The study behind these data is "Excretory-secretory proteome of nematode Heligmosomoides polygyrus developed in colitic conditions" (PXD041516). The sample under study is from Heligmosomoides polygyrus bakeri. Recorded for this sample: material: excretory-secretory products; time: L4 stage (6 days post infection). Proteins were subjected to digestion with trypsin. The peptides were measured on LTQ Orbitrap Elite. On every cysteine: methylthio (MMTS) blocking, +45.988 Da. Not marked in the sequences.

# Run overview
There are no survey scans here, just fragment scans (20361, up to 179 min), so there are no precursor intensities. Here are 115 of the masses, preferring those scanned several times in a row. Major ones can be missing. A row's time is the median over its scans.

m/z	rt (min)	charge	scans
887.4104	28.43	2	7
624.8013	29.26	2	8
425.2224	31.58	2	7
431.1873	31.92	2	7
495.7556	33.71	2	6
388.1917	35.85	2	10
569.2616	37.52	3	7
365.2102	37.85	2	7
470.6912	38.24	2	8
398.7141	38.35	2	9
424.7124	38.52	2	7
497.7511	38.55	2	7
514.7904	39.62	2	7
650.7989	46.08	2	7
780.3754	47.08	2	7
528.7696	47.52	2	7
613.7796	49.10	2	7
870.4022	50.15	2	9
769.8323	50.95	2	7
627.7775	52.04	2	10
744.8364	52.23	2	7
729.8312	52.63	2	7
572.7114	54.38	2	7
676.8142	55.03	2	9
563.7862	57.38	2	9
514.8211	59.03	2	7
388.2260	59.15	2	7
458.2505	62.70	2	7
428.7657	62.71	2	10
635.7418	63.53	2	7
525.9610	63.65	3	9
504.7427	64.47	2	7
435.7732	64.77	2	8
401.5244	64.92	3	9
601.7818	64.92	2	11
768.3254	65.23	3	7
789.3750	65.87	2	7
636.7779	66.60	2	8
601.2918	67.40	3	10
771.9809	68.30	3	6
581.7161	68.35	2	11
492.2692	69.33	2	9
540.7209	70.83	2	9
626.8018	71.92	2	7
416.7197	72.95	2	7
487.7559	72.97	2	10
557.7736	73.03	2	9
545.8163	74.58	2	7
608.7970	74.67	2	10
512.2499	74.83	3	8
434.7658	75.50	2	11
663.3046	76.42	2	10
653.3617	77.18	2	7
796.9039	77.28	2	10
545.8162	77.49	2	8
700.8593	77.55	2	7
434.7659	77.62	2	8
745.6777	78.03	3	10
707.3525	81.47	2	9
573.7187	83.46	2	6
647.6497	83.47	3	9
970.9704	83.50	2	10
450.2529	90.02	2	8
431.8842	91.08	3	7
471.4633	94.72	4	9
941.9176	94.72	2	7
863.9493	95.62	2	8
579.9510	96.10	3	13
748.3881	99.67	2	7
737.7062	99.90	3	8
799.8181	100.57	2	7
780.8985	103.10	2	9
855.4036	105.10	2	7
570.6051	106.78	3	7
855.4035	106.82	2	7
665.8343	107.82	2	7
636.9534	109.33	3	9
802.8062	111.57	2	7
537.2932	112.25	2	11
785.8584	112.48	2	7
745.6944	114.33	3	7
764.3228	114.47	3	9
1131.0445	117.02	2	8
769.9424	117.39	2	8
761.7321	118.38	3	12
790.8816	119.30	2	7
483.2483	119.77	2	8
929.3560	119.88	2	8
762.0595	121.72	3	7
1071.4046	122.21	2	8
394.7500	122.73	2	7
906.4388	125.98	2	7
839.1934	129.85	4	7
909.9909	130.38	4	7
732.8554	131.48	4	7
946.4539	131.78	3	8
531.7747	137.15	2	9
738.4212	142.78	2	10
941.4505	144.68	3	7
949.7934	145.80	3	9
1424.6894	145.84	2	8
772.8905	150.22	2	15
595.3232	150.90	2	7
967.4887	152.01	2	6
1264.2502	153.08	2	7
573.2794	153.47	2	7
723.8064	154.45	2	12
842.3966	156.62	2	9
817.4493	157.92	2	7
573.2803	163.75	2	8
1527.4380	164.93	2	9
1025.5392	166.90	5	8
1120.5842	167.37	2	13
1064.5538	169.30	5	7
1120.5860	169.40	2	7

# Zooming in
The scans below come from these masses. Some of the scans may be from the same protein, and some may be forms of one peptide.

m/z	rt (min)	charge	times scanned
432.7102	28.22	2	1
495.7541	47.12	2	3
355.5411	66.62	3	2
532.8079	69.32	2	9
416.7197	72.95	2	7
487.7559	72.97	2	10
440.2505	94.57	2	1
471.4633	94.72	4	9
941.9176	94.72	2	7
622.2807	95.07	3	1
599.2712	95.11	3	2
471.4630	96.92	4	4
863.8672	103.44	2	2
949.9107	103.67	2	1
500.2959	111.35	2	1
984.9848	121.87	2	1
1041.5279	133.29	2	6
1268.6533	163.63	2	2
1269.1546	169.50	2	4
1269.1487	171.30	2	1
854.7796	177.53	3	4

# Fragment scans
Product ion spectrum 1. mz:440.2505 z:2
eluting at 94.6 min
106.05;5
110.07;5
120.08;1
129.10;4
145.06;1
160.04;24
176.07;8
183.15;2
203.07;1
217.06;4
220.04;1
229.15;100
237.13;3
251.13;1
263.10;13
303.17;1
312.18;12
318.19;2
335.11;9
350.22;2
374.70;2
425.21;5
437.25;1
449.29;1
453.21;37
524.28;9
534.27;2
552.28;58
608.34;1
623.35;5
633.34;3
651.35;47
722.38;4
Assignments: y2 +PL = 229.15, b2 +DS = 203.07, b4 +LH = 453.21, b5 +V = 552.28, b6 +V = 651.35, b7 2+ +P = 374.70, b5-H2O = 534.27, b6-H2O = 633.34, a4 = 425.21, a5 = 524.28, a6 = 623.35, int HV = 237.13, int LHV = 350.22, int SLHV = 437.25, int LHVV = 449.29, H immonium = 110.07
Best match: DSLHVVPL
Probability: 0.50
Competing matches: DSLHVVPI (0.50)

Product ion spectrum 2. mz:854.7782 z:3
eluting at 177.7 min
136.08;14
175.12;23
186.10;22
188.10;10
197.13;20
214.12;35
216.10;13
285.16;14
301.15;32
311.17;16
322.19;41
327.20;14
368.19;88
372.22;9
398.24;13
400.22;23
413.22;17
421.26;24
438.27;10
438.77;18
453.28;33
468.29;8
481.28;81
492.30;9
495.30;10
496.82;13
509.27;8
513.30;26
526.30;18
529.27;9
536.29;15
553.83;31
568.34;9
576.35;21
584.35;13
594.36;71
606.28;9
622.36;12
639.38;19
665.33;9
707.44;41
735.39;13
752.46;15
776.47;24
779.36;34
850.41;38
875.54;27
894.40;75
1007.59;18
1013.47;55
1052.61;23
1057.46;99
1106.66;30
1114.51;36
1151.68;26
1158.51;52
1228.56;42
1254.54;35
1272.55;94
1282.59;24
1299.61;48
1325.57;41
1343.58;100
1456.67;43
Assignments: y1 +R = 175.12, y2 +F = 322.19, y3 +V = 421.26, y4 +D = 536.29, y5 +E = 665.33, y6 +N = 779.36, y7 +D = 894.40, y8 +Y = 1057.46, y9 +T = 1158.51, y10 +N = 1272.55, y11 +A = 1343.58, y12 +L = 1456.67, b2 +(+26.02)-LG = 197.13, b3 +N = 311.17, b4 +G = 368.19, b5 +L = 481.28, b6 +L = 594.36, b7 +L = 707.44, b10 +SVN = 1007.59, b11 +V = 1106.66, y10-H2O = 1254.54, y11-H2O = 1325.57, b6-H2O = 576.35, b8-H2O = 776.47, b9-H2O = 875.54, a5 = 453.28, int NT-CO = 188.10, int NT = 216.10, int NGL = 285.16, int SVN = 301.15, int NVL = 327.20, int NGLL = 398.24, int SVNV = 400.22, Y immonium = 136.08
Best match: (+26.02)-LGNGLLLSVNVLANTYDNEDVFR
Probability: 0.80
Competing matches: another sequence or form (0.20)

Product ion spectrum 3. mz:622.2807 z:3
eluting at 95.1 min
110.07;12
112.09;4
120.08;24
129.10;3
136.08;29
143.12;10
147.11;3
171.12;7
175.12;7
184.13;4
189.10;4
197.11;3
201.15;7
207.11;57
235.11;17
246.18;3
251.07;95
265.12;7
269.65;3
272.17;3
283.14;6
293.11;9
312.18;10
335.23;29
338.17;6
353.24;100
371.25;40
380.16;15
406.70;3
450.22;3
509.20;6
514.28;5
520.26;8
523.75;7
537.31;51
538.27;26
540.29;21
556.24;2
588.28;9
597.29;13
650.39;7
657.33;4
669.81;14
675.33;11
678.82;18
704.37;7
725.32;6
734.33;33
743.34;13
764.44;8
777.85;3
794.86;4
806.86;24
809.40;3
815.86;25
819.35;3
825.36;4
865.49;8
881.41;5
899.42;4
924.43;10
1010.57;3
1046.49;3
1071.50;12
Assignments: y1 +R = 175.12, y2 +H = 312.18, y4 +PE = 538.27, y4 2+ = 269.65, y5 +H = 675.33, y5 2+ = 338.17, y6 2+ +H = 406.70, y7 +S = 899.42, y7 2+ = 450.22, y8 +F = 1046.49, y8 2+ = 523.75, y9 2+ +F = 597.29, y10 2+ +Y = 678.82, y11 2+ +E(-18.01) = 734.33, y12 2+ +Y = 815.86, b2 +SF = 235.11, b4 +YE(-18.01) = 509.20, y4-H2O = 520.26, y5-H2O = 657.33, y7-H2O = 881.41, y9-H2O 2+ = 588.28, y10-H2O 2+ = 669.81, y11-H2O 2+ = 725.32, y12-H2O 2+ = 806.86, b3-H2O = 380.16, a2 = 207.11, H immonium = 110.07, R-NH3 immonium = 112.09, F immonium = 120.08, Y immonium = 136.08
Best match: SFYE(-18.01)YFFSHHPEHR
Probability: 0.80
Competing matches: another sequence or form (0.20)

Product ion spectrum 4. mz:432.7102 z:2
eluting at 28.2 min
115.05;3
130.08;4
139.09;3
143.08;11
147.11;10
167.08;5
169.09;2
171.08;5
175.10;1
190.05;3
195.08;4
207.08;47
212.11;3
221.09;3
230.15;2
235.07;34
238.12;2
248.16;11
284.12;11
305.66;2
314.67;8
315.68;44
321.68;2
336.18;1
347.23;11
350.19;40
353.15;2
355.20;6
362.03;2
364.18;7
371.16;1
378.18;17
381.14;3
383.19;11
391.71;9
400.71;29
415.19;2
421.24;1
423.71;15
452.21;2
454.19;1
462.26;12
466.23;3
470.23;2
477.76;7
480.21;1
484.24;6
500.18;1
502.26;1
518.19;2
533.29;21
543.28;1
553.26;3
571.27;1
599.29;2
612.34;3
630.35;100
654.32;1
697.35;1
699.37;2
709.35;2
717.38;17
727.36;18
Assignments: y1 +K = 147.11, y2 +T = 248.16, y3 +V = 347.23, y4 +D = 462.26, y5 +A = 533.29, y6 +P = 630.35, y6 2+ = 315.68, y7 +S = 717.38, b2 +M(+15.99)S = 235.07, b5 +PAD = 518.19, y2-H2O = 230.15, y6-H2O = 612.34, y7-H2O = 699.37, y7-H2O 2+ = 350.19, b2-CH4SO = 171.08, b5-CH4SO = 454.19, b5-H2O = 500.18, b6-CH4SO = 553.26, a2 = 207.08, precursor-CH4SO 2+ = 400.71, precursor-H2O 2+ = 423.71, int PAD = 284.12, int SPAD = 371.16, int PADV = 383.19, int PADVT = 484.24
Best match: M(+15.99)SPADVTK
Probability: 0.99

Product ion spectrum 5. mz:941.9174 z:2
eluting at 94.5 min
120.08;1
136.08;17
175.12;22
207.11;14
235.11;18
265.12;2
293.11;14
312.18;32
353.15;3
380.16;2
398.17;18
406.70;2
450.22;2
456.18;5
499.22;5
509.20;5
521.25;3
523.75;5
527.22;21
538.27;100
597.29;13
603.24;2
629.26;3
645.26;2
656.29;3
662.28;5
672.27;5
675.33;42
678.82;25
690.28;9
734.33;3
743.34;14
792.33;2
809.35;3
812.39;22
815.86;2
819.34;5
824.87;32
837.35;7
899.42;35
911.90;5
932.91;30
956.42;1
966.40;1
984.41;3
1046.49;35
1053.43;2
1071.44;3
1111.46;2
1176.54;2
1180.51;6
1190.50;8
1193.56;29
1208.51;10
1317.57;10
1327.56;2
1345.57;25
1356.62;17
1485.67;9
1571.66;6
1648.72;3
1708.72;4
Assignments: y1 +R = 175.12, y2 +H = 312.18, y4 +PE = 538.27, y5 +H = 675.33, y6 +H = 812.39, y7 +S = 899.42, y7 2+ = 450.22, y8 +F = 1046.49, y8 2+ = 523.75, y9 +F = 1193.56, y9 2+ = 597.29, y10 +Y = 1356.62, y10 2+ = 678.82, y11 +E = 1485.67, y11 2+ = 743.34, y12 +Y = 1648.72, y12 2+ = 824.87, b2 +SF = 235.11, b3 +Y = 398.17, b4 +E = 527.22, b5 +Y = 690.28, b6 +F = 837.35, b7 +F = 984.41, b8 +S = 1071.44, b9 +H = 1208.51, b10 +H = 1345.57, b12 +PE = 1571.66, b13 +H = 1708.72, y4-NH3 = 521.25, y9-NH3 = 1176.54, y11-H2O 2+ = 734.33, y12-H2O 2+ = 815.86, b3-H2O = 380.16, b4-H2O = 509.20, b5-H2O = 672.27, b6-H2O = 819.34, b7-H2O = 966.40, b8-H2O = 1053.43, b9-H2O = 1190.50, b10-H2O = 1327.56, a2 = 207.11, a4 = 499.22, a5 = 662.28, a6 = 809.35, a7 = 956.42, a9 = 1180.51, a10 = 1317.57, precursor-H2O 2+ = 932.91, int YE-CO = 265.12, int YE = 293.11, int YEY = 456.18, int FYEY = 603.24, F immonium = 120.08, Y immonium = 136.08
Best match: SFYEYFFSHHPEHR
Probability: 0.99

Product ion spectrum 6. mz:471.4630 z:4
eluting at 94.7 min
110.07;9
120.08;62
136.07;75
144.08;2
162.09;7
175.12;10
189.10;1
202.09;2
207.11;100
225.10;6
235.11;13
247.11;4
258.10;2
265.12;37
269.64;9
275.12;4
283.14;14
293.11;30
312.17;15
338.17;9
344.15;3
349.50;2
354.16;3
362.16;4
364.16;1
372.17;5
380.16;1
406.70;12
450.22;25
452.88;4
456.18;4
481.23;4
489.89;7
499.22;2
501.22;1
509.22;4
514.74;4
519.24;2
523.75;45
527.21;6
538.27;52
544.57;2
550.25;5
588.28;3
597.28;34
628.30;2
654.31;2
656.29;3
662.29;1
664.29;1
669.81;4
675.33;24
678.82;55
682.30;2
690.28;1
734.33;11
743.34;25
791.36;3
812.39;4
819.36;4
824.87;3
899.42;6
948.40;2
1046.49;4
The same neutral mass as scan 5, at another charge and at about the same time. Shared peaks include that scan's y7, y7 2+, y8, y8 2+, y9 2+, y10 2+, y11 2+ and y12 2+.
Assignments: y1 +R = 175.12, y2 +H = 312.17, y4 +PE = 538.27, y4 2+ = 269.64, y5 +H = 675.33, y5 2+ = 338.17, y6 +H = 812.39, y6 2+ = 406.70, y7 +S = 899.42, y7 2+ = 450.22, y8 +F = 1046.49, y8 2+ = 523.75, y8 3+ = 349.50, y9 2+ +F = 597.28, y10 2+ +Y = 678.82, y10 3+ = 452.88, y11 2+ +E = 743.34, y12 2+ +Y = 824.87, y12 3+ = 550.25, b2 +SF = 235.11, b4 +YE = 527.21, b5 +Y = 690.28, y8-H2O 2+ = 514.74, y9-H2O 2+ = 588.28, y10-H2O 2+ = 669.81, y11-H2O 2+ = 734.33, b3-H2O = 380.16, a2 = 207.11, a4 = 499.22, a5 = 662.29, int SH = 225.10, int YE-CO = 265.12, int YE = 293.11, int SHH-H2O = 344.15, int FSH-H2O = 354.16, int SHH = 362.16, int HPE = 364.16, int FSH = 372.17, int YEY = 456.18, int FFSH = 519.24, H immonium = 110.07, F immonium = 120.08, Y immonium = 136.07
Best match: SFYEYFFSHHPEHR
Probability: 0.99

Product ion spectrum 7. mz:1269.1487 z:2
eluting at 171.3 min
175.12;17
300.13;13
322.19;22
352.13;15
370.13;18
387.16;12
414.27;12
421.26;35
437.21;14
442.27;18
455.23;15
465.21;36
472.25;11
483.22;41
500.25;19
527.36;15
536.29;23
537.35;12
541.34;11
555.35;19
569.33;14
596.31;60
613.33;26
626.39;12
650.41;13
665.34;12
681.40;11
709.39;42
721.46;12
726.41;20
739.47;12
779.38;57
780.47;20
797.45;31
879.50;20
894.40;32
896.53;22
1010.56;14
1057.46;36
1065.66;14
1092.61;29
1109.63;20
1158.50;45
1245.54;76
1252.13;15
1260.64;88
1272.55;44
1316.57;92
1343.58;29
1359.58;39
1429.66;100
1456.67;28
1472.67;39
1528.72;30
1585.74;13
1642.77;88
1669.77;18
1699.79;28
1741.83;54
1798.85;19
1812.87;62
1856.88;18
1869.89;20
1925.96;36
Assignments: y1 +R = 175.12, y2 +F = 322.19, y3 +V = 421.26, y8 = 1057.46, y9 +T = 1158.50, y10 +N = 1272.55, y11 +A = 1343.58, y12 +L = 1456.67, y14 +NV = 1669.77, b6 = 569.33, a6 = 541.34, precursor-NH3 2+ = 1260.64
Best match: LGN(+0.98)GLLLSVNVLANTYDNEDVFR
Probability: 0.95

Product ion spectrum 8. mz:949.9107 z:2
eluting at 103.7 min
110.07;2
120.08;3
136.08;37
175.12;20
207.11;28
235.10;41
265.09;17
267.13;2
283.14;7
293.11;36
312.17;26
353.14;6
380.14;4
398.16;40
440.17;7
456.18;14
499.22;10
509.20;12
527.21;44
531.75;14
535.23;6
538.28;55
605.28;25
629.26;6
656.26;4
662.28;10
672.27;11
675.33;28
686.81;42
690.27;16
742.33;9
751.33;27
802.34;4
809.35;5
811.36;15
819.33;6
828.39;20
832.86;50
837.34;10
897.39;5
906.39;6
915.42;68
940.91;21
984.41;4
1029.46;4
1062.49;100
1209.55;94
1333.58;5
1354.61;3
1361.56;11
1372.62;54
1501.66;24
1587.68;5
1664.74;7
Assignments: y1 +R = 175.12, y2 +H = 312.17, y4 +PE = 538.28, y5 +H = 675.33, y6 +H(+15.99) = 828.39, y7 +S = 915.42, y8 +F = 1062.49, y8 2+ = 531.75, y9 +F = 1209.55, y9 2+ = 605.28, y10 +Y = 1372.62, y10 2+ = 686.81, y11 +E = 1501.66, y11 2+ = 751.33, y12 +Y = 1664.74, y12 2+ = 832.86, y13 2+ +F = 906.39, b2 +SF = 235.10, b3 +Y = 398.16, b4 +E = 527.21, b5 +Y = 690.27, b6 +F = 837.34, b7 +F = 984.41, b10 +SH(+15.99)H = 1361.56, y6-NH3 = 811.36, y10-H2O = 1354.61, y11-H2O 2+ = 742.33, y13-H2O 2+ = 897.39, b4-H2O = 509.20, b5-H2O = 672.27, b6-H2O = 819.33, a2 = 207.11, a4 = 499.22, a5 = 662.28, a6 = 809.35, precursor-H2O 2+ = 940.91, int YE = 293.11, int FFSH(+15.99) = 535.23, H immonium = 110.07, F immonium = 120.08, Y immonium = 136.08
Best match: SFYEYFFSH(+15.99)HPEHR
Probability: 0.40
Competing matches: another sequence or form (0.60)

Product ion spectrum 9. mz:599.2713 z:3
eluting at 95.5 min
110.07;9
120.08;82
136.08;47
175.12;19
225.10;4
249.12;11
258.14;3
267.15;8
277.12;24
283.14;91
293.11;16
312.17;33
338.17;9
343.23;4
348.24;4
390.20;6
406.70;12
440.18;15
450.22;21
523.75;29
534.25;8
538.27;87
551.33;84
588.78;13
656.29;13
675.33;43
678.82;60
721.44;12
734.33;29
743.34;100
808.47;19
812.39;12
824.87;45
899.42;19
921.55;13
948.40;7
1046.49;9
Compared with scan 5, this peptide measures about 87.03 Da lighter. Recurring here: that scan's y6, y7, y7 2+, y8, y8 2+, y10 2+, y11 2+ and y12 2+. Moved by the same mass: scan 5's b4 to 440.18 (b3 here).
Assignments: y1 +R = 175.12, y4 +PEH = 538.27, y5 +H = 675.33, y5 2+ = 338.17, y6 +H = 812.39, y6 2+ = 406.70, y7 +S = 899.42, y7 2+ = 450.22, y8 +F = 1046.49, y8 2+ = 523.75, y10 2+ +YF = 678.82, y11 2+ +E = 743.34, y12 2+ +Y = 824.87, b3 +FYE = 440.18, y11-H2O 2+ = 734.33, a2 = 283.14, int SH = 225.10, int YE = 293.11, H immonium = 110.07, F immonium = 120.08, Y immonium = 136.08
Best match: FYEYFFSHHPEHR
Probability: 0.99

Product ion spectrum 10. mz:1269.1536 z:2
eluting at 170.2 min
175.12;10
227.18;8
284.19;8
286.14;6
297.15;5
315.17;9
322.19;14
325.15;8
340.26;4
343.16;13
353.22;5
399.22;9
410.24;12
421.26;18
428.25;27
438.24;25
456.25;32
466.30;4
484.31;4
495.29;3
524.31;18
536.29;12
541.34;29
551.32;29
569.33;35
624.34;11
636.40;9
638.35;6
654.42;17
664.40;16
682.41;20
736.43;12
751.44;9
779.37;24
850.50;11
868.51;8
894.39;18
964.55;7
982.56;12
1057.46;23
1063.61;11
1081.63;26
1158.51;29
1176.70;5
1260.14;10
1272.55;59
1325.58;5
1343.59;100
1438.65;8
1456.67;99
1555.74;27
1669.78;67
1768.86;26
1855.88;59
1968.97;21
The same precursor as scan 7. The peaks in common include that scan's y2, y3, y8, y9, y10, y11, y12 and y14.
Assignments: y1 +R = 175.12, y2 +F = 322.19, y3 +V = 421.26, y4 +D = 536.29, y6 +NE = 779.37, y7 +D = 894.39, y8 +Y = 1057.46, y9 +T = 1158.51, y10 +N = 1272.55, y11 +A = 1343.59, y12 +L = 1456.67, y13 +V = 1555.74, y14 +N = 1669.78, y15 +V = 1768.86, y16 +S = 1855.88, y17 +L = 1968.97, b3 +LGN(+0.98) = 286.14, b4 +G = 343.16, b5 +L = 456.25, b6 +L = 569.33, b7 +L = 682.41, b9 +SV = 868.51, b10 +N = 982.56, b11 +V = 1081.63, y11-H2O = 1325.58, y12-H2O = 1438.65, b4-H2O = 325.15, b5-H2O = 438.24, b6-H2O = 551.32, b7-H2O = 664.40, b8-H2O = 751.44, b9-H2O = 850.50, b10-H2O = 964.55, b11-H2O = 1063.61, b12-H2O = 1176.70, a4 = 315.17, a5 = 428.25, a6 = 541.34, a7 = 654.42, precursor-H2O 2+ = 1260.14, int LL = 227.18, int LLL = 340.26, int N(+0.98)GLL = 399.22
Best match: LGN(+0.98)GLLLSVNVLANTYDNEDVFR
Probability: 0.95

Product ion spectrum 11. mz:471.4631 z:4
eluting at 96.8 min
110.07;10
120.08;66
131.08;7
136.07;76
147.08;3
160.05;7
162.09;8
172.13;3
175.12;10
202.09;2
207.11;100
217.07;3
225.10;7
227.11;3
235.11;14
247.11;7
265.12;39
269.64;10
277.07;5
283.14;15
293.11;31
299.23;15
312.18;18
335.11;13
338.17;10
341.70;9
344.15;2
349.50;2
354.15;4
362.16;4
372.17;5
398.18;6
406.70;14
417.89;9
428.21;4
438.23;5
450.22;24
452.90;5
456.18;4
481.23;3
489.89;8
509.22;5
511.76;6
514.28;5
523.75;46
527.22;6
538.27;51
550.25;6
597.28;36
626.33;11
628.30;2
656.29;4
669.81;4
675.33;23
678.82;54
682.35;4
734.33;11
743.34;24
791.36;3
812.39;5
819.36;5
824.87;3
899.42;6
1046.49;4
Same precursor as scan 6, but 2 min later. Shared peaks include scan 6's y8, y8 2+, y8 3+, y9 2+, y10 2+, y11 2+, y12 2+ and y12 3+.
Assignments: y1 +R = 175.12, y2 +H = 312.18, y4 +PE = 538.27, y4 2+ = 269.64, y5 +H = 675.33, y5 2+ = 338.17, y6 +H = 812.39, y6 2+ = 406.70, y7 +S = 899.42, y7 2+ = 450.22, y8 +F = 1046.49, y8 2+ = 523.75, y8 3+ = 349.50, y9 2+ +F = 597.28, y10 2+ +Y = 678.82, y11 2+ +E = 743.34, y12 2+ +Y = 824.87, y12 3+ = 550.25, b2 +SF = 235.11, b3 +Y = 398.18, b4 +E = 527.22, y10-H2O 2+ = 669.81, y11-H2O 2+ = 734.33, a2 = 207.11, int SH = 225.10, int YE-CO = 265.12, int YE = 293.11, int SHH-H2O = 344.15, int SHH = 362.16, int FSH = 372.17, int YEY = 456.18, int FSHH = 509.22, H immonium = 110.07, F immonium = 120.08, Y immonium = 136.07
Best match: SFYEYFFSHHPEHR
Probability: 0.99

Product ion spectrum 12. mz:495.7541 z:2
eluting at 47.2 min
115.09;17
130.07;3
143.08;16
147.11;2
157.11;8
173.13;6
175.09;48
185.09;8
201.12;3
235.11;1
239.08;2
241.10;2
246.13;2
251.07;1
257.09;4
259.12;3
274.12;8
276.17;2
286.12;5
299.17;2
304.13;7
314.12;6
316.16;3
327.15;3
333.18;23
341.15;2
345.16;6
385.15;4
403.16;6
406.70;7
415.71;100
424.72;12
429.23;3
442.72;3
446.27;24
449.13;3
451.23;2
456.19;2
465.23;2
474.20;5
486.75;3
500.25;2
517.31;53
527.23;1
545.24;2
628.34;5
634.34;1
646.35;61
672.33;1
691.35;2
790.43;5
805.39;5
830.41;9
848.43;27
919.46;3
Assignments: y2 +TR = 276.17, y3 +G = 333.18, y4 +L = 446.27, y5 +A = 517.31, y6 +E = 646.35, y7 +W(+15.99) = 848.43, y7 2+ = 424.72, y8 +A = 919.46, b2 +AA = 143.08, b3 +W(+15.99) = 345.16, b4 +E = 474.20, b5 +A = 545.24, y3-NH3 = 316.16, y6-H2O = 628.34, y7-H2O = 830.41, y7-H2O 2+ = 415.71, y8-H2O 2+ = 451.23, b3-H2O = 327.15, b5-H2O = 527.23, a2 = 115.09, precursor-H2O 2+ = 486.75, int AW(+15.99) = 274.12, int AW(+15.99)E-H2O = 385.15, int AW(+15.99)E = 403.16
Best match: AAW(+15.99)EALGTR
Probability: 0.90

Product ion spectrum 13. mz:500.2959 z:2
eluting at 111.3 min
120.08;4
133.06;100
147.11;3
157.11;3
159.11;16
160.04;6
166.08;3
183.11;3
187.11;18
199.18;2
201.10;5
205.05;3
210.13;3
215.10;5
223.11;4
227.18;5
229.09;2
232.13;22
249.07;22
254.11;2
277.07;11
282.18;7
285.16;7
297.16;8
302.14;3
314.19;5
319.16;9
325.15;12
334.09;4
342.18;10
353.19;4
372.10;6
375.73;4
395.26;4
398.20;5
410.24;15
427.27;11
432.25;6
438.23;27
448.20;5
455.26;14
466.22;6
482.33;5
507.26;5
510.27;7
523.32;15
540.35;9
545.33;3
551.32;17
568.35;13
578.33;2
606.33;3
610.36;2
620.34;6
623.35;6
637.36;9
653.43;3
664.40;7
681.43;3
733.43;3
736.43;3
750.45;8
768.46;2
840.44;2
Assignments: y1 +N = 133.06, y2 +V = 232.13, y3 +S = 319.16, y4 +L = 432.25, y5 +L = 545.33, b3 +LGN = 285.16, b4 +G = 342.18, b5 +L = 455.26, b6 +L = 568.35, b7 +L = 681.43, b8 +S = 768.46, y2-NH3 = 215.10, y3-NH3 = 302.14, b4-NH3 = 325.15, b5-NH3 = 438.23, b6-NH3 = 551.32, b7-NH3 = 664.40, b8-H2O = 750.45, a5 = 427.27, a6 = 540.35, a7 = 653.43, int SV = 187.11, int LL-CO = 199.18, int LL = 227.18, int GNG = 229.09
Best match: LGNGLLLSVN
Probability: 0.99

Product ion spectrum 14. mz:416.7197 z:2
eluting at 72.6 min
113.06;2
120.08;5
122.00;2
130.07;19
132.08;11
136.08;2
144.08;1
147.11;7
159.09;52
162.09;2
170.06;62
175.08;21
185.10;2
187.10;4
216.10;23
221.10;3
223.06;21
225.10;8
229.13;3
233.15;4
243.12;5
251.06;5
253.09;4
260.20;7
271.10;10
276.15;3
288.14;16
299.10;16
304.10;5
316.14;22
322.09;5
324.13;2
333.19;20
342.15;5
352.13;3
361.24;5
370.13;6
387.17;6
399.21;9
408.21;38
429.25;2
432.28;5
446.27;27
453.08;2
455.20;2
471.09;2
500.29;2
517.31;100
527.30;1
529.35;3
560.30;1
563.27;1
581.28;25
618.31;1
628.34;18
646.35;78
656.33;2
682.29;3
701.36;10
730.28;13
Relative to scan 12, the neutral mass is about 158.07 Da lighter. Recurring here: scan 12's y3, y4, y5 and y6. Moved by the same mass: that scan's b5 to 387.17 (b3 here).
Assignments: y3 +GTR = 333.19, y4 +L = 446.27, y5 +A = 517.31, y6 +E = 646.35, b3 +WEA = 387.17, y4-NH3 = 429.25, y6-H2O = 628.34, precursor-NH3 2+ = 408.21, W immonium = 159.09
Best match: WEALGTR
Probability: 0.98

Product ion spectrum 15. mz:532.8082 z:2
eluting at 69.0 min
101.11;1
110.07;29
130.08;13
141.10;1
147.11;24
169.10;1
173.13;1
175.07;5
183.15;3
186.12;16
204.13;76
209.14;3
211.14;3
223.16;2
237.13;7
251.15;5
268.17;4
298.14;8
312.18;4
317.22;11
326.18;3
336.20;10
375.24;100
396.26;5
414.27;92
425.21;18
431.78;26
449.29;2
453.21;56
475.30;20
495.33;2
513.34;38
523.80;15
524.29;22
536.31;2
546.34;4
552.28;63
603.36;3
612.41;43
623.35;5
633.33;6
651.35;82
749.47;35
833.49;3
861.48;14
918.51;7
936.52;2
Assignments: y1 +K = 147.11, y2 +G = 204.13, y3 +L = 317.22, y4 +P = 414.27, y5 +V = 513.34, y6 +V = 612.41, y7 +H = 749.47, y7 2+ = 375.24, y8 2+ +L = 431.78, y9 2+ +S = 475.30, b4 = 453.21, b5 +V = 552.28, b6 +V = 651.35, b6 2+ = 326.18, b8 +PL = 861.48, b9 +G = 918.51, y2-H2O = 186.12, y4-H2O = 396.26, b3-H2O = 298.14, b6-H2O = 633.33, a2 = 175.07, a4 = 425.21, a6 = 623.35, a8 = 833.49, precursor-H2O 2+ = 523.80, precursor-NH3 2+ = 524.29, int PL-CO = 183.15, int HV-CO = 209.14, int PL = 211.14, int LH-CO = 223.16, int HV = 237.13, int LH = 251.15, int PLG = 268.17, int HVV = 336.20, int LHVV = 449.29, K immonium = 101.11, H immonium = 110.07
Best match: DSLHVVPLGK
Probability: 0.50
Competing matches: DSLHVVPIGK (0.50)

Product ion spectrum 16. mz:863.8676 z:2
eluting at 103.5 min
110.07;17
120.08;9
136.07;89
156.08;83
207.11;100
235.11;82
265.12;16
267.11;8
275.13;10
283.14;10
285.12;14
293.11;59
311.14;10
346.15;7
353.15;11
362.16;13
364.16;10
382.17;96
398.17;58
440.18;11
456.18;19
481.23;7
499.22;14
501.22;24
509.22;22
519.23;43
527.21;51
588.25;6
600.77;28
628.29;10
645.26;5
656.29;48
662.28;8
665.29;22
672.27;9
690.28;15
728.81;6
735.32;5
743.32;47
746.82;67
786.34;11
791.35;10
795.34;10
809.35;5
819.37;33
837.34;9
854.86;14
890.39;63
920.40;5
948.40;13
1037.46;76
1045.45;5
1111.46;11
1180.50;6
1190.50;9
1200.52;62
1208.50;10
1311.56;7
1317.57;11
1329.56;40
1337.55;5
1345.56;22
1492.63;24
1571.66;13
Compared with scan 5, this peptide measures about 156.10 Da lighter. Shared peaks include that scan's b2, b3, b4, b5, b6, b9, b10 and b12. Shifted by that mass: that scan's y2 to 156.08 (y1 here), y4 to 382.17 (y3 here), y5 to 519.23 (y4 here), y6 to 656.29 (y5 here), y7 to 743.32 (y6 here).
Assignments: y1 +H = 156.08, y2 +E = 285.12, y3 +P = 382.17, y4 +H = 519.23, y5 +H = 656.29, y6 +S = 743.32, y7 +F = 890.39, y8 +F = 1037.46, y9 +Y = 1200.52, y9 2+ = 600.77, y10 +E = 1329.56, y10 2+ = 665.29, y11 +Y = 1492.63, y11 2+ = 746.82, b2 +SF = 235.11, b3 +Y = 398.17, b4 +E = 527.21, b5 +Y = 690.28, b6 +F = 837.34, b9 +FSH = 1208.50, b10 +H = 1345.56, b12 +PE = 1571.66, y2-H2O = 267.11, y3-H2O = 364.16, y4-H2O = 501.22, y10-H2O = 1311.56, b5-H2O = 672.27, b9-H2O = 1190.50, a2 = 207.11, a4 = 499.22, a5 = 662.28, a6 = 809.35, a10 = 1317.57, precursor-H2O 2+ = 854.86, int YE-CO = 265.12, int FY-CO = 283.14, int YE = 293.11, int FY = 311.14, int SHH = 362.16, int FYE = 440.18, int YEY = 456.18, int FSHH = 509.22, H immonium = 110.07, F immonium = 120.08, Y immonium = 136.07
Best match: SFYEYFFSHHPEH
Probability: 0.99

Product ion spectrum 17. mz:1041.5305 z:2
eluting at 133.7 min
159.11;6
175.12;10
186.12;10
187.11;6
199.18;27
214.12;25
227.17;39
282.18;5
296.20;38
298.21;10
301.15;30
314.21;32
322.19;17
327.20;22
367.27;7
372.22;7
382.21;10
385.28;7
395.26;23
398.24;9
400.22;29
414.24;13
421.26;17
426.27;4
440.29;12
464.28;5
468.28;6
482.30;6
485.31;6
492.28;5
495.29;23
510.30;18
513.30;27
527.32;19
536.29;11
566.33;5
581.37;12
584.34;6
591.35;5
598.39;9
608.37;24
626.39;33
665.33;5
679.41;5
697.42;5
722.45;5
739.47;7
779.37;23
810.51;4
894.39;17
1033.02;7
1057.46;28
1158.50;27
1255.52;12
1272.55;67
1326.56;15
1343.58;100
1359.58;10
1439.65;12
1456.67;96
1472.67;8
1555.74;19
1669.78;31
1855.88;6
Against scan 7, this peptide measures about 455.24 Da lighter. Shared peaks include that scan's y2, y3, y8, y9, y10, y11, y12 and y14.
Assignments: y1 +R = 175.12, y2 +F = 322.19, y3 +V = 421.26, y4 +D = 536.29, y5 +E = 665.33, y6 +N = 779.37, y7 +D = 894.39, y8 +Y = 1057.46, y9 +T = 1158.50, y10 +N = 1272.55, y11 +A = 1343.58, y12 +L = 1456.67, y13 +V = 1555.74, y14 +N = 1669.78, y16 +SV = 1855.88, b2 +LL = 227.17, b3 +S = 314.21, b5 +VN = 527.32, b6 +V = 626.39, b7 +L = 739.47, b8 +A = 810.51, y10-NH3 = 1255.52, y11-NH3 = 1326.56, y12-NH3 = 1439.65, b3-H2O = 296.20, b4-H2O = 395.26, b5-NH3 = 510.30, b6-H2O = 608.37, a2 = 199.18, a6 = 598.39, precursor-NH3 2+ = 1033.02, int SV-CO = 159.11, int VN-CO = 186.12, int SV = 187.11, int VN = 214.12, int SVN = 301.15, int NVL = 327.20, int SVNV = 400.22, int VNVL = 426.27
Best match: LLSVNVLANTYDNEDVFR
Probability: 0.99

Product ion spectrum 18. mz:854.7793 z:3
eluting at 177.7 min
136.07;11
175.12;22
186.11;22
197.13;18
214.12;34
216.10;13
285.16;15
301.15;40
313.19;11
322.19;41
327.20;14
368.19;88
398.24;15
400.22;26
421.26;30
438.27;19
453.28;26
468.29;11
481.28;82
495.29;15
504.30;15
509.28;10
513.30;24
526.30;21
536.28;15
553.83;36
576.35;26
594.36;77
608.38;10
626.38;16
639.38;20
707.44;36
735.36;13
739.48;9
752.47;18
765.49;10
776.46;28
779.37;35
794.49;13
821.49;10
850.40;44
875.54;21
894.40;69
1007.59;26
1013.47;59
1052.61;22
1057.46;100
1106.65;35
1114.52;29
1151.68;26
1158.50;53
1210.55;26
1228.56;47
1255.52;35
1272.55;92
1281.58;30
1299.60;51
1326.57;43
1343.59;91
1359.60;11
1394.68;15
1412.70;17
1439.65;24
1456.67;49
Assignments: y1 +R = 175.12, y2 +F = 322.19, y3 +V = 421.26, y4 +D = 536.28, y6 +NE = 779.37, y7 +D = 894.40, y8 +Y = 1057.46, y9 +T = 1158.50, y10 +N = 1272.55, y11 +A = 1343.59, y12 +L = 1456.67, b2 +(+26.02)-LG = 197.13, b4 +NG = 368.19, b5 +L = 481.28, b6 +L = 594.36, b7 +L = 707.44, b10 +SVN = 1007.59, b11 +V = 1106.65, y10-NH3 = 1255.52, y11-NH3 = 1326.57, y12-NH3 = 1439.65, b6-H2O = 576.35, b9-H2O = 875.54, a5 = 453.28, int VN = 214.12, int NT = 216.10, int NGL = 285.16, int SVN = 301.15, int VNV = 313.19, int NVL = 327.20, int NGLL = 398.24, int SVNV = 400.22, Y immonium = 136.07
Best match: (+26.02)-LGNGLLLSVNVLANTYDNEDVFR
Probability: 0.40
Competing matches: another sequence or form (0.60)

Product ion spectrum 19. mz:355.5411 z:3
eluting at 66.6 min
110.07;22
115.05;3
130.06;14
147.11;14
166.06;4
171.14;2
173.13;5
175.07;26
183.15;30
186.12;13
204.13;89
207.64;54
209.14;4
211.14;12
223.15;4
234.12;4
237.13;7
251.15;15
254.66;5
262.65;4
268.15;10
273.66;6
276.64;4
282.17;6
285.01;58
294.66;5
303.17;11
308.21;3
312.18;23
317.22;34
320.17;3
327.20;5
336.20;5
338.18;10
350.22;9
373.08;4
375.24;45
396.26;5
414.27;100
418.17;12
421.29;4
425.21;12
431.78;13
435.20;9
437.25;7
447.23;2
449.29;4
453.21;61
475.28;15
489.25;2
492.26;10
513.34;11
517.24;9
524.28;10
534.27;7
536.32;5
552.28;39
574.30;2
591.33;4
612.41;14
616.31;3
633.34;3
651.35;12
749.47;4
Assignments: y1 +K = 147.11, y2 +G = 204.13, y3 +L = 317.22, y4 +P = 414.27, y4 2+ = 207.64, y5 +V = 513.34, y6 +V = 612.41, y7 +H = 749.47, y7 2+ = 375.24, y8 2+ +L = 431.78, b4 = 453.21, b5 +V = 552.28, b5 2+ = 276.64, b6 +V = 651.35, y2-H2O = 186.12, y4-H2O = 396.26, b4-H2O = 435.20, b5-H2O = 534.27, b6-H2O = 633.34, a2 = 175.07, a4 = 425.21, a5 = 524.28, int PL-CO = 183.15, int HV-CO = 209.14, int PL = 211.14, int LH-CO = 223.15, int HV = 237.13, int LH = 251.15, int HVV = 336.20, int LHV = 350.22, int SLHV = 437.25, int LHVV = 449.29, H immonium = 110.07
Best match: DSLHVVPLGK
Probability: 0.50
Competing matches: DSLHVVPIGK (0.50)

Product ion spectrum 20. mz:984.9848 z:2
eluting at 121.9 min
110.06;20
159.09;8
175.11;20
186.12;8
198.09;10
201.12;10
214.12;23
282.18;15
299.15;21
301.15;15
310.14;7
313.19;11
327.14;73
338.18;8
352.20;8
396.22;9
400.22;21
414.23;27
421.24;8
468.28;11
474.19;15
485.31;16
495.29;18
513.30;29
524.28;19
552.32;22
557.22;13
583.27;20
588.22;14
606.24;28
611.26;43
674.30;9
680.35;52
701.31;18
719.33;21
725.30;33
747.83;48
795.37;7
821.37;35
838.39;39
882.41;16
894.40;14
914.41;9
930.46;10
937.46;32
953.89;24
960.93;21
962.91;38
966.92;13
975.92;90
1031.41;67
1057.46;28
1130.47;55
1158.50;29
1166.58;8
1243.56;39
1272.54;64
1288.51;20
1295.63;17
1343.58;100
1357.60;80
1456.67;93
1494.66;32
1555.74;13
Relative to scan 17, this peptide measures about 113.09 Da lighter. Shared peaks include scan 17's y7, y8, y9, y10, y11, y12 and y13. Moved by the same mass: that scan's b3 to 201.12 (b2 here), b5 to 414.23 (b4 here), b6 to 513.30 (b5 here).
Assignments: y7 = 894.40, y8 +Y = 1057.46, y9 +T = 1158.50, y10 +N = 1272.54, y11 +A = 1343.58, y12 +L = 1456.67, y13 +V = 1555.74, b2 +LS = 201.12, b4 +VN = 414.23, b5 +V = 513.30, b3-H2O = 282.18, b4-H2O = 396.22, b5-H2O = 495.29, a5 = 485.31, int VNV = 313.19, int SVNV = 400.22
Best match: LSVNVLANTYDNEDVFR
Probability: 0.99

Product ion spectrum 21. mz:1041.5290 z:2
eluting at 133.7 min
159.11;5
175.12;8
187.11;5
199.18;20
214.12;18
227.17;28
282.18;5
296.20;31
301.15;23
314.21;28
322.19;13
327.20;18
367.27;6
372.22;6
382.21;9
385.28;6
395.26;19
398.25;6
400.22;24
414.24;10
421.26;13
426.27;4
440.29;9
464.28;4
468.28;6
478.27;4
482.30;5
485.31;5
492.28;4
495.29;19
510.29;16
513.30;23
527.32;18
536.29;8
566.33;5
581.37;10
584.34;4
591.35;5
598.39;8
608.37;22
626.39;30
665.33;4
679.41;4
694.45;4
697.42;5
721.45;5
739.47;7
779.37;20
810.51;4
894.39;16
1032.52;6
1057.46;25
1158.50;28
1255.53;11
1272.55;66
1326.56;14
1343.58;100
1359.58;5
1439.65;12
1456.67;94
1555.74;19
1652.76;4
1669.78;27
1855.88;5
Same precursor as scan 17 and at about the same time. The peaks in common include that scan's y8, y9, y10, y11, y12, y13, y14 and y16.
Assignments: y1 +R = 175.12, y2 +F = 322.19, y3 +V = 421.26, y4 +D = 536.29, y5 +E = 665.33, y6 +N = 779.37, y7 +D = 894.39, y8 +Y = 1057.46, y9 +T = 1158.50, y10 +N = 1272.55, y11 +A = 1343.58, y12 +L = 1456.67, y13 +V = 1555.74, y14 +N = 1669.78, y16 +SV = 1855.88, b2 +LL = 227.17, b3 +S = 314.21, b5 +VN = 527.32, b6 +V = 626.39, b7 +L = 739.47, b8 +A = 810.51, y10-NH3 = 1255.53, y11-NH3 = 1326.56, y12-NH3 = 1439.65, y14-NH3 = 1652.76, b3-H2O = 296.20, b4-H2O = 395.26, b5-NH3 = 510.29, b6-H2O = 608.37, a2 = 199.18, a6 = 598.39, precursor-H2O 2+ = 1032.52, int SV-CO = 159.11, int SV = 187.11, int VN = 214.12, int SVN = 301.15, int NVL = 327.20, int SVNV = 400.22, int VNVL = 426.27
Best match: LLSVNVLANTYDNEDVFR
Probability: 0.99

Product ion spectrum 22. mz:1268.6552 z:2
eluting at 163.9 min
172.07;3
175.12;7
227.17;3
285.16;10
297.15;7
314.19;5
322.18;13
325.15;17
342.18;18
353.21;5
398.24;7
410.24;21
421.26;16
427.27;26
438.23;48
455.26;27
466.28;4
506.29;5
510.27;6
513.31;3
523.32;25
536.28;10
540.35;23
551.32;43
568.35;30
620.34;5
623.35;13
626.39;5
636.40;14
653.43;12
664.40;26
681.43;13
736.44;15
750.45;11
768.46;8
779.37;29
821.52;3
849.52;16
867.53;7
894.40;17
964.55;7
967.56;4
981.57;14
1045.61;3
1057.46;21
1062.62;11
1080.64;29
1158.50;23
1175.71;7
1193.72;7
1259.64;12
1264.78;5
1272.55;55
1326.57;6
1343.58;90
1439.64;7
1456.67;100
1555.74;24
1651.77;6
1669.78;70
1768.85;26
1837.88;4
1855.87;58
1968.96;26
Compared with scan 7, the neutral mass is about 0.99 Da lighter. Shared peaks include scan 7's y1, y3, y8, y9, y10, y11, y12 and y14. Shifted by that mass: scan 7's b6 to 568.35.
Assignments: y1 +R = 175.12, y3 +VF = 421.26, y4 +D = 536.28, y6 +NE = 779.37, y7 +D = 894.40, y8 +Y = 1057.46, y9 +T = 1158.50, y10 +N = 1272.55, y11 +A = 1343.58, y12 +L = 1456.67, y13 +V = 1555.74, y14 +N = 1669.78, y15 +V = 1768.85, y16 +S = 1855.87, y17 +L = 1968.96, b3 +LGN = 285.16, b4 +G = 342.18, b5 +L = 455.26, b6 +L = 568.35, b7 +L = 681.43, b8 +S = 768.46, b9 +V = 867.53, b10 +N = 981.57, b11 +V = 1080.64, b12 +L = 1193.72, y12-NH3 = 1439.64, y14-H2O = 1651.77, y16-H2O = 1837.88, b4-NH3 = 325.15, b5-NH3 = 438.23, b6-NH3 = 551.32, b7-NH3 = 664.40, b8-H2O = 750.45, b9-H2O = 849.52, b10-NH3 = 964.55, b11-H2O = 1062.62, b12-H2O = 1175.71, a5 = 427.27, a6 = 540.35, a7 = 653.43, precursor-H2O 2+ = 1259.64, int GN = 172.07, int LL = 227.17, int NGLL = 398.24
Best match: LGNGLLLSVNVLANTYDNEDVFR
Probability: 0.99

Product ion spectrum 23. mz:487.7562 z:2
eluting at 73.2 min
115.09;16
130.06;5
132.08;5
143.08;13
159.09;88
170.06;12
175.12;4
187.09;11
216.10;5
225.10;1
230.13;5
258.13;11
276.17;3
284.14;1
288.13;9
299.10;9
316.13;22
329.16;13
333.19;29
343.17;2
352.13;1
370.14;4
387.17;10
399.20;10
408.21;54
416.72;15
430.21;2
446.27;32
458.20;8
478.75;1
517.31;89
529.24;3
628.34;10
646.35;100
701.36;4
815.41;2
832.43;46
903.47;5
Compared with scan 12, this peptide measures about 16.00 Da lighter. The peaks in common include scan 12's b2, y2, y3, y4, y5 and y6. Moved by the same mass, divided by the ion's charge: scan 12's b3 to 329.16, b4 to 458.20, b5 to 529.24, y7 to 832.43, y7 2+ to 416.72.
Assignments: y1 +R = 175.12, y2 +T = 276.17, y3 +G = 333.19, y4 +L = 446.27, y5 +A = 517.31, y6 +E = 646.35, y7 +W = 832.43, y7 2+ = 416.72, y8 +A = 903.47, b2 +AA = 143.08, b3 +W = 329.16, b4 +E = 458.20, b5 +A = 529.24, y6-H2O = 628.34, y7-NH3 = 815.41, y7-NH3 2+ = 408.21, a2 = 115.09, a4 = 430.21, precursor-H2O 2+ = 478.75, int AW-CO = 230.13, int AW = 258.13, int AWE = 387.17, W immonium = 159.09
Best match: AAWEALGTR
Probability: 0.99

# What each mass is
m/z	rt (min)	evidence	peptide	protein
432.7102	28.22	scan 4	M(+15.99)SPADVTK	GLOBIN domain-containing protein (A0A183FNA3)
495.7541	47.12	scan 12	AAW(+15.99)EALGTR	a variant or close relative of GLOBIN domain-containing protein (A0A183FNA3)
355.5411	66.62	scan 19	DSLHVVPLGK (I or L uncertain)	GLOBIN domain-containing protein (A0A183FNA3)
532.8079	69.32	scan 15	DSLHVVPLGK (I or L uncertain)	GLOBIN domain-containing protein (A0A183FNA3)
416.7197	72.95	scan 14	WEALGTR	a variant or close relative of GLOBIN domain-containing protein (A0A183FNA3)
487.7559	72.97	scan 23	AAWEALGTR	a variant or close relative of GLOBIN domain-containing protein (A0A183FNA3)
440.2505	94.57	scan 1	DSLHVVPL (I or L uncertain)	GLOBIN domain-containing protein (A0A183FNA3)
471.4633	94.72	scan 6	SFYEYFFSHHPEHR	GLOBIN domain-containing protein (A0A183FNA3)
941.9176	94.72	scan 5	SFYEYFFSHHPEHR	GLOBIN domain-containing protein (A0A183FNA3)
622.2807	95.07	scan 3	SFYE(-18.01)YFFSHHPEHR (uncertain)	GLOBIN domain-containing protein (A0A183FNA3), if the peptide is right
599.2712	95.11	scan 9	FYEYFFSHHPEHR	GLOBIN domain-containing protein (A0A183FNA3)
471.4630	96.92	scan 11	SFYEYFFSHHPEHR	GLOBIN domain-containing protein (A0A183FNA3)
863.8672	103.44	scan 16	SFYEYFFSHHPEH	GLOBIN domain-containing protein (A0A183FNA3)
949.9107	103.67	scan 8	SFYEYFFSH(+15.99)HPEHR (only a guess)	GLOBIN domain-containing protein (A0A183FNA3), if the peptide is right
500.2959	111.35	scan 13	LGNGLLLSVN	a variant or close relative of GLOBIN domain-containing protein (A0A183FNA3)
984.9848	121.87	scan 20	LSVNVLANTYDNEDVFR	a variant or close relative of GLOBIN domain-containing protein (A0A183FNA3)
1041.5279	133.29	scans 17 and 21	LLSVNVLANTYDNEDVFR	a variant or close relative of GLOBIN domain-containing protein (A0A183FNA3)
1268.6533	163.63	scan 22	LGNGLLLSVNVLANTYDNEDVFR	a variant or close relative of GLOBIN domain-containing protein (A0A183FNA3)
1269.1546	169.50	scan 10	LGN(+0.98)GLLLSVNVLANTYDNEDVFR	a variant or close relative of GLOBIN domain-containing protein (A0A183FNA3)
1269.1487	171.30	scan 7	LGN(+0.98)GLLLSVNVLANTYDNEDVFR	a variant or close relative of GLOBIN domain-containing protein (A0A183FNA3)
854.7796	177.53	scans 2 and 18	(+26.02)-LGNGLLLSVNVLANTYDNEDVFR (uncertain)	a variant or close relative of GLOBIN domain-containing protein (A0A183FNA3), if the peptide is right

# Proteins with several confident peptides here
- Scans 1, 4, 5, 6, 7, 9, 10, 11, 12, 13, 14, 15, 16, 17, 19, 20, 21, 22 and 23: 12 peptides of GLOBIN domain-containing protein (HPBE_LOCUS8958, A0A183FNA3) or of its close relatives. Scans 2, 3, 8 and 18 may belong here too.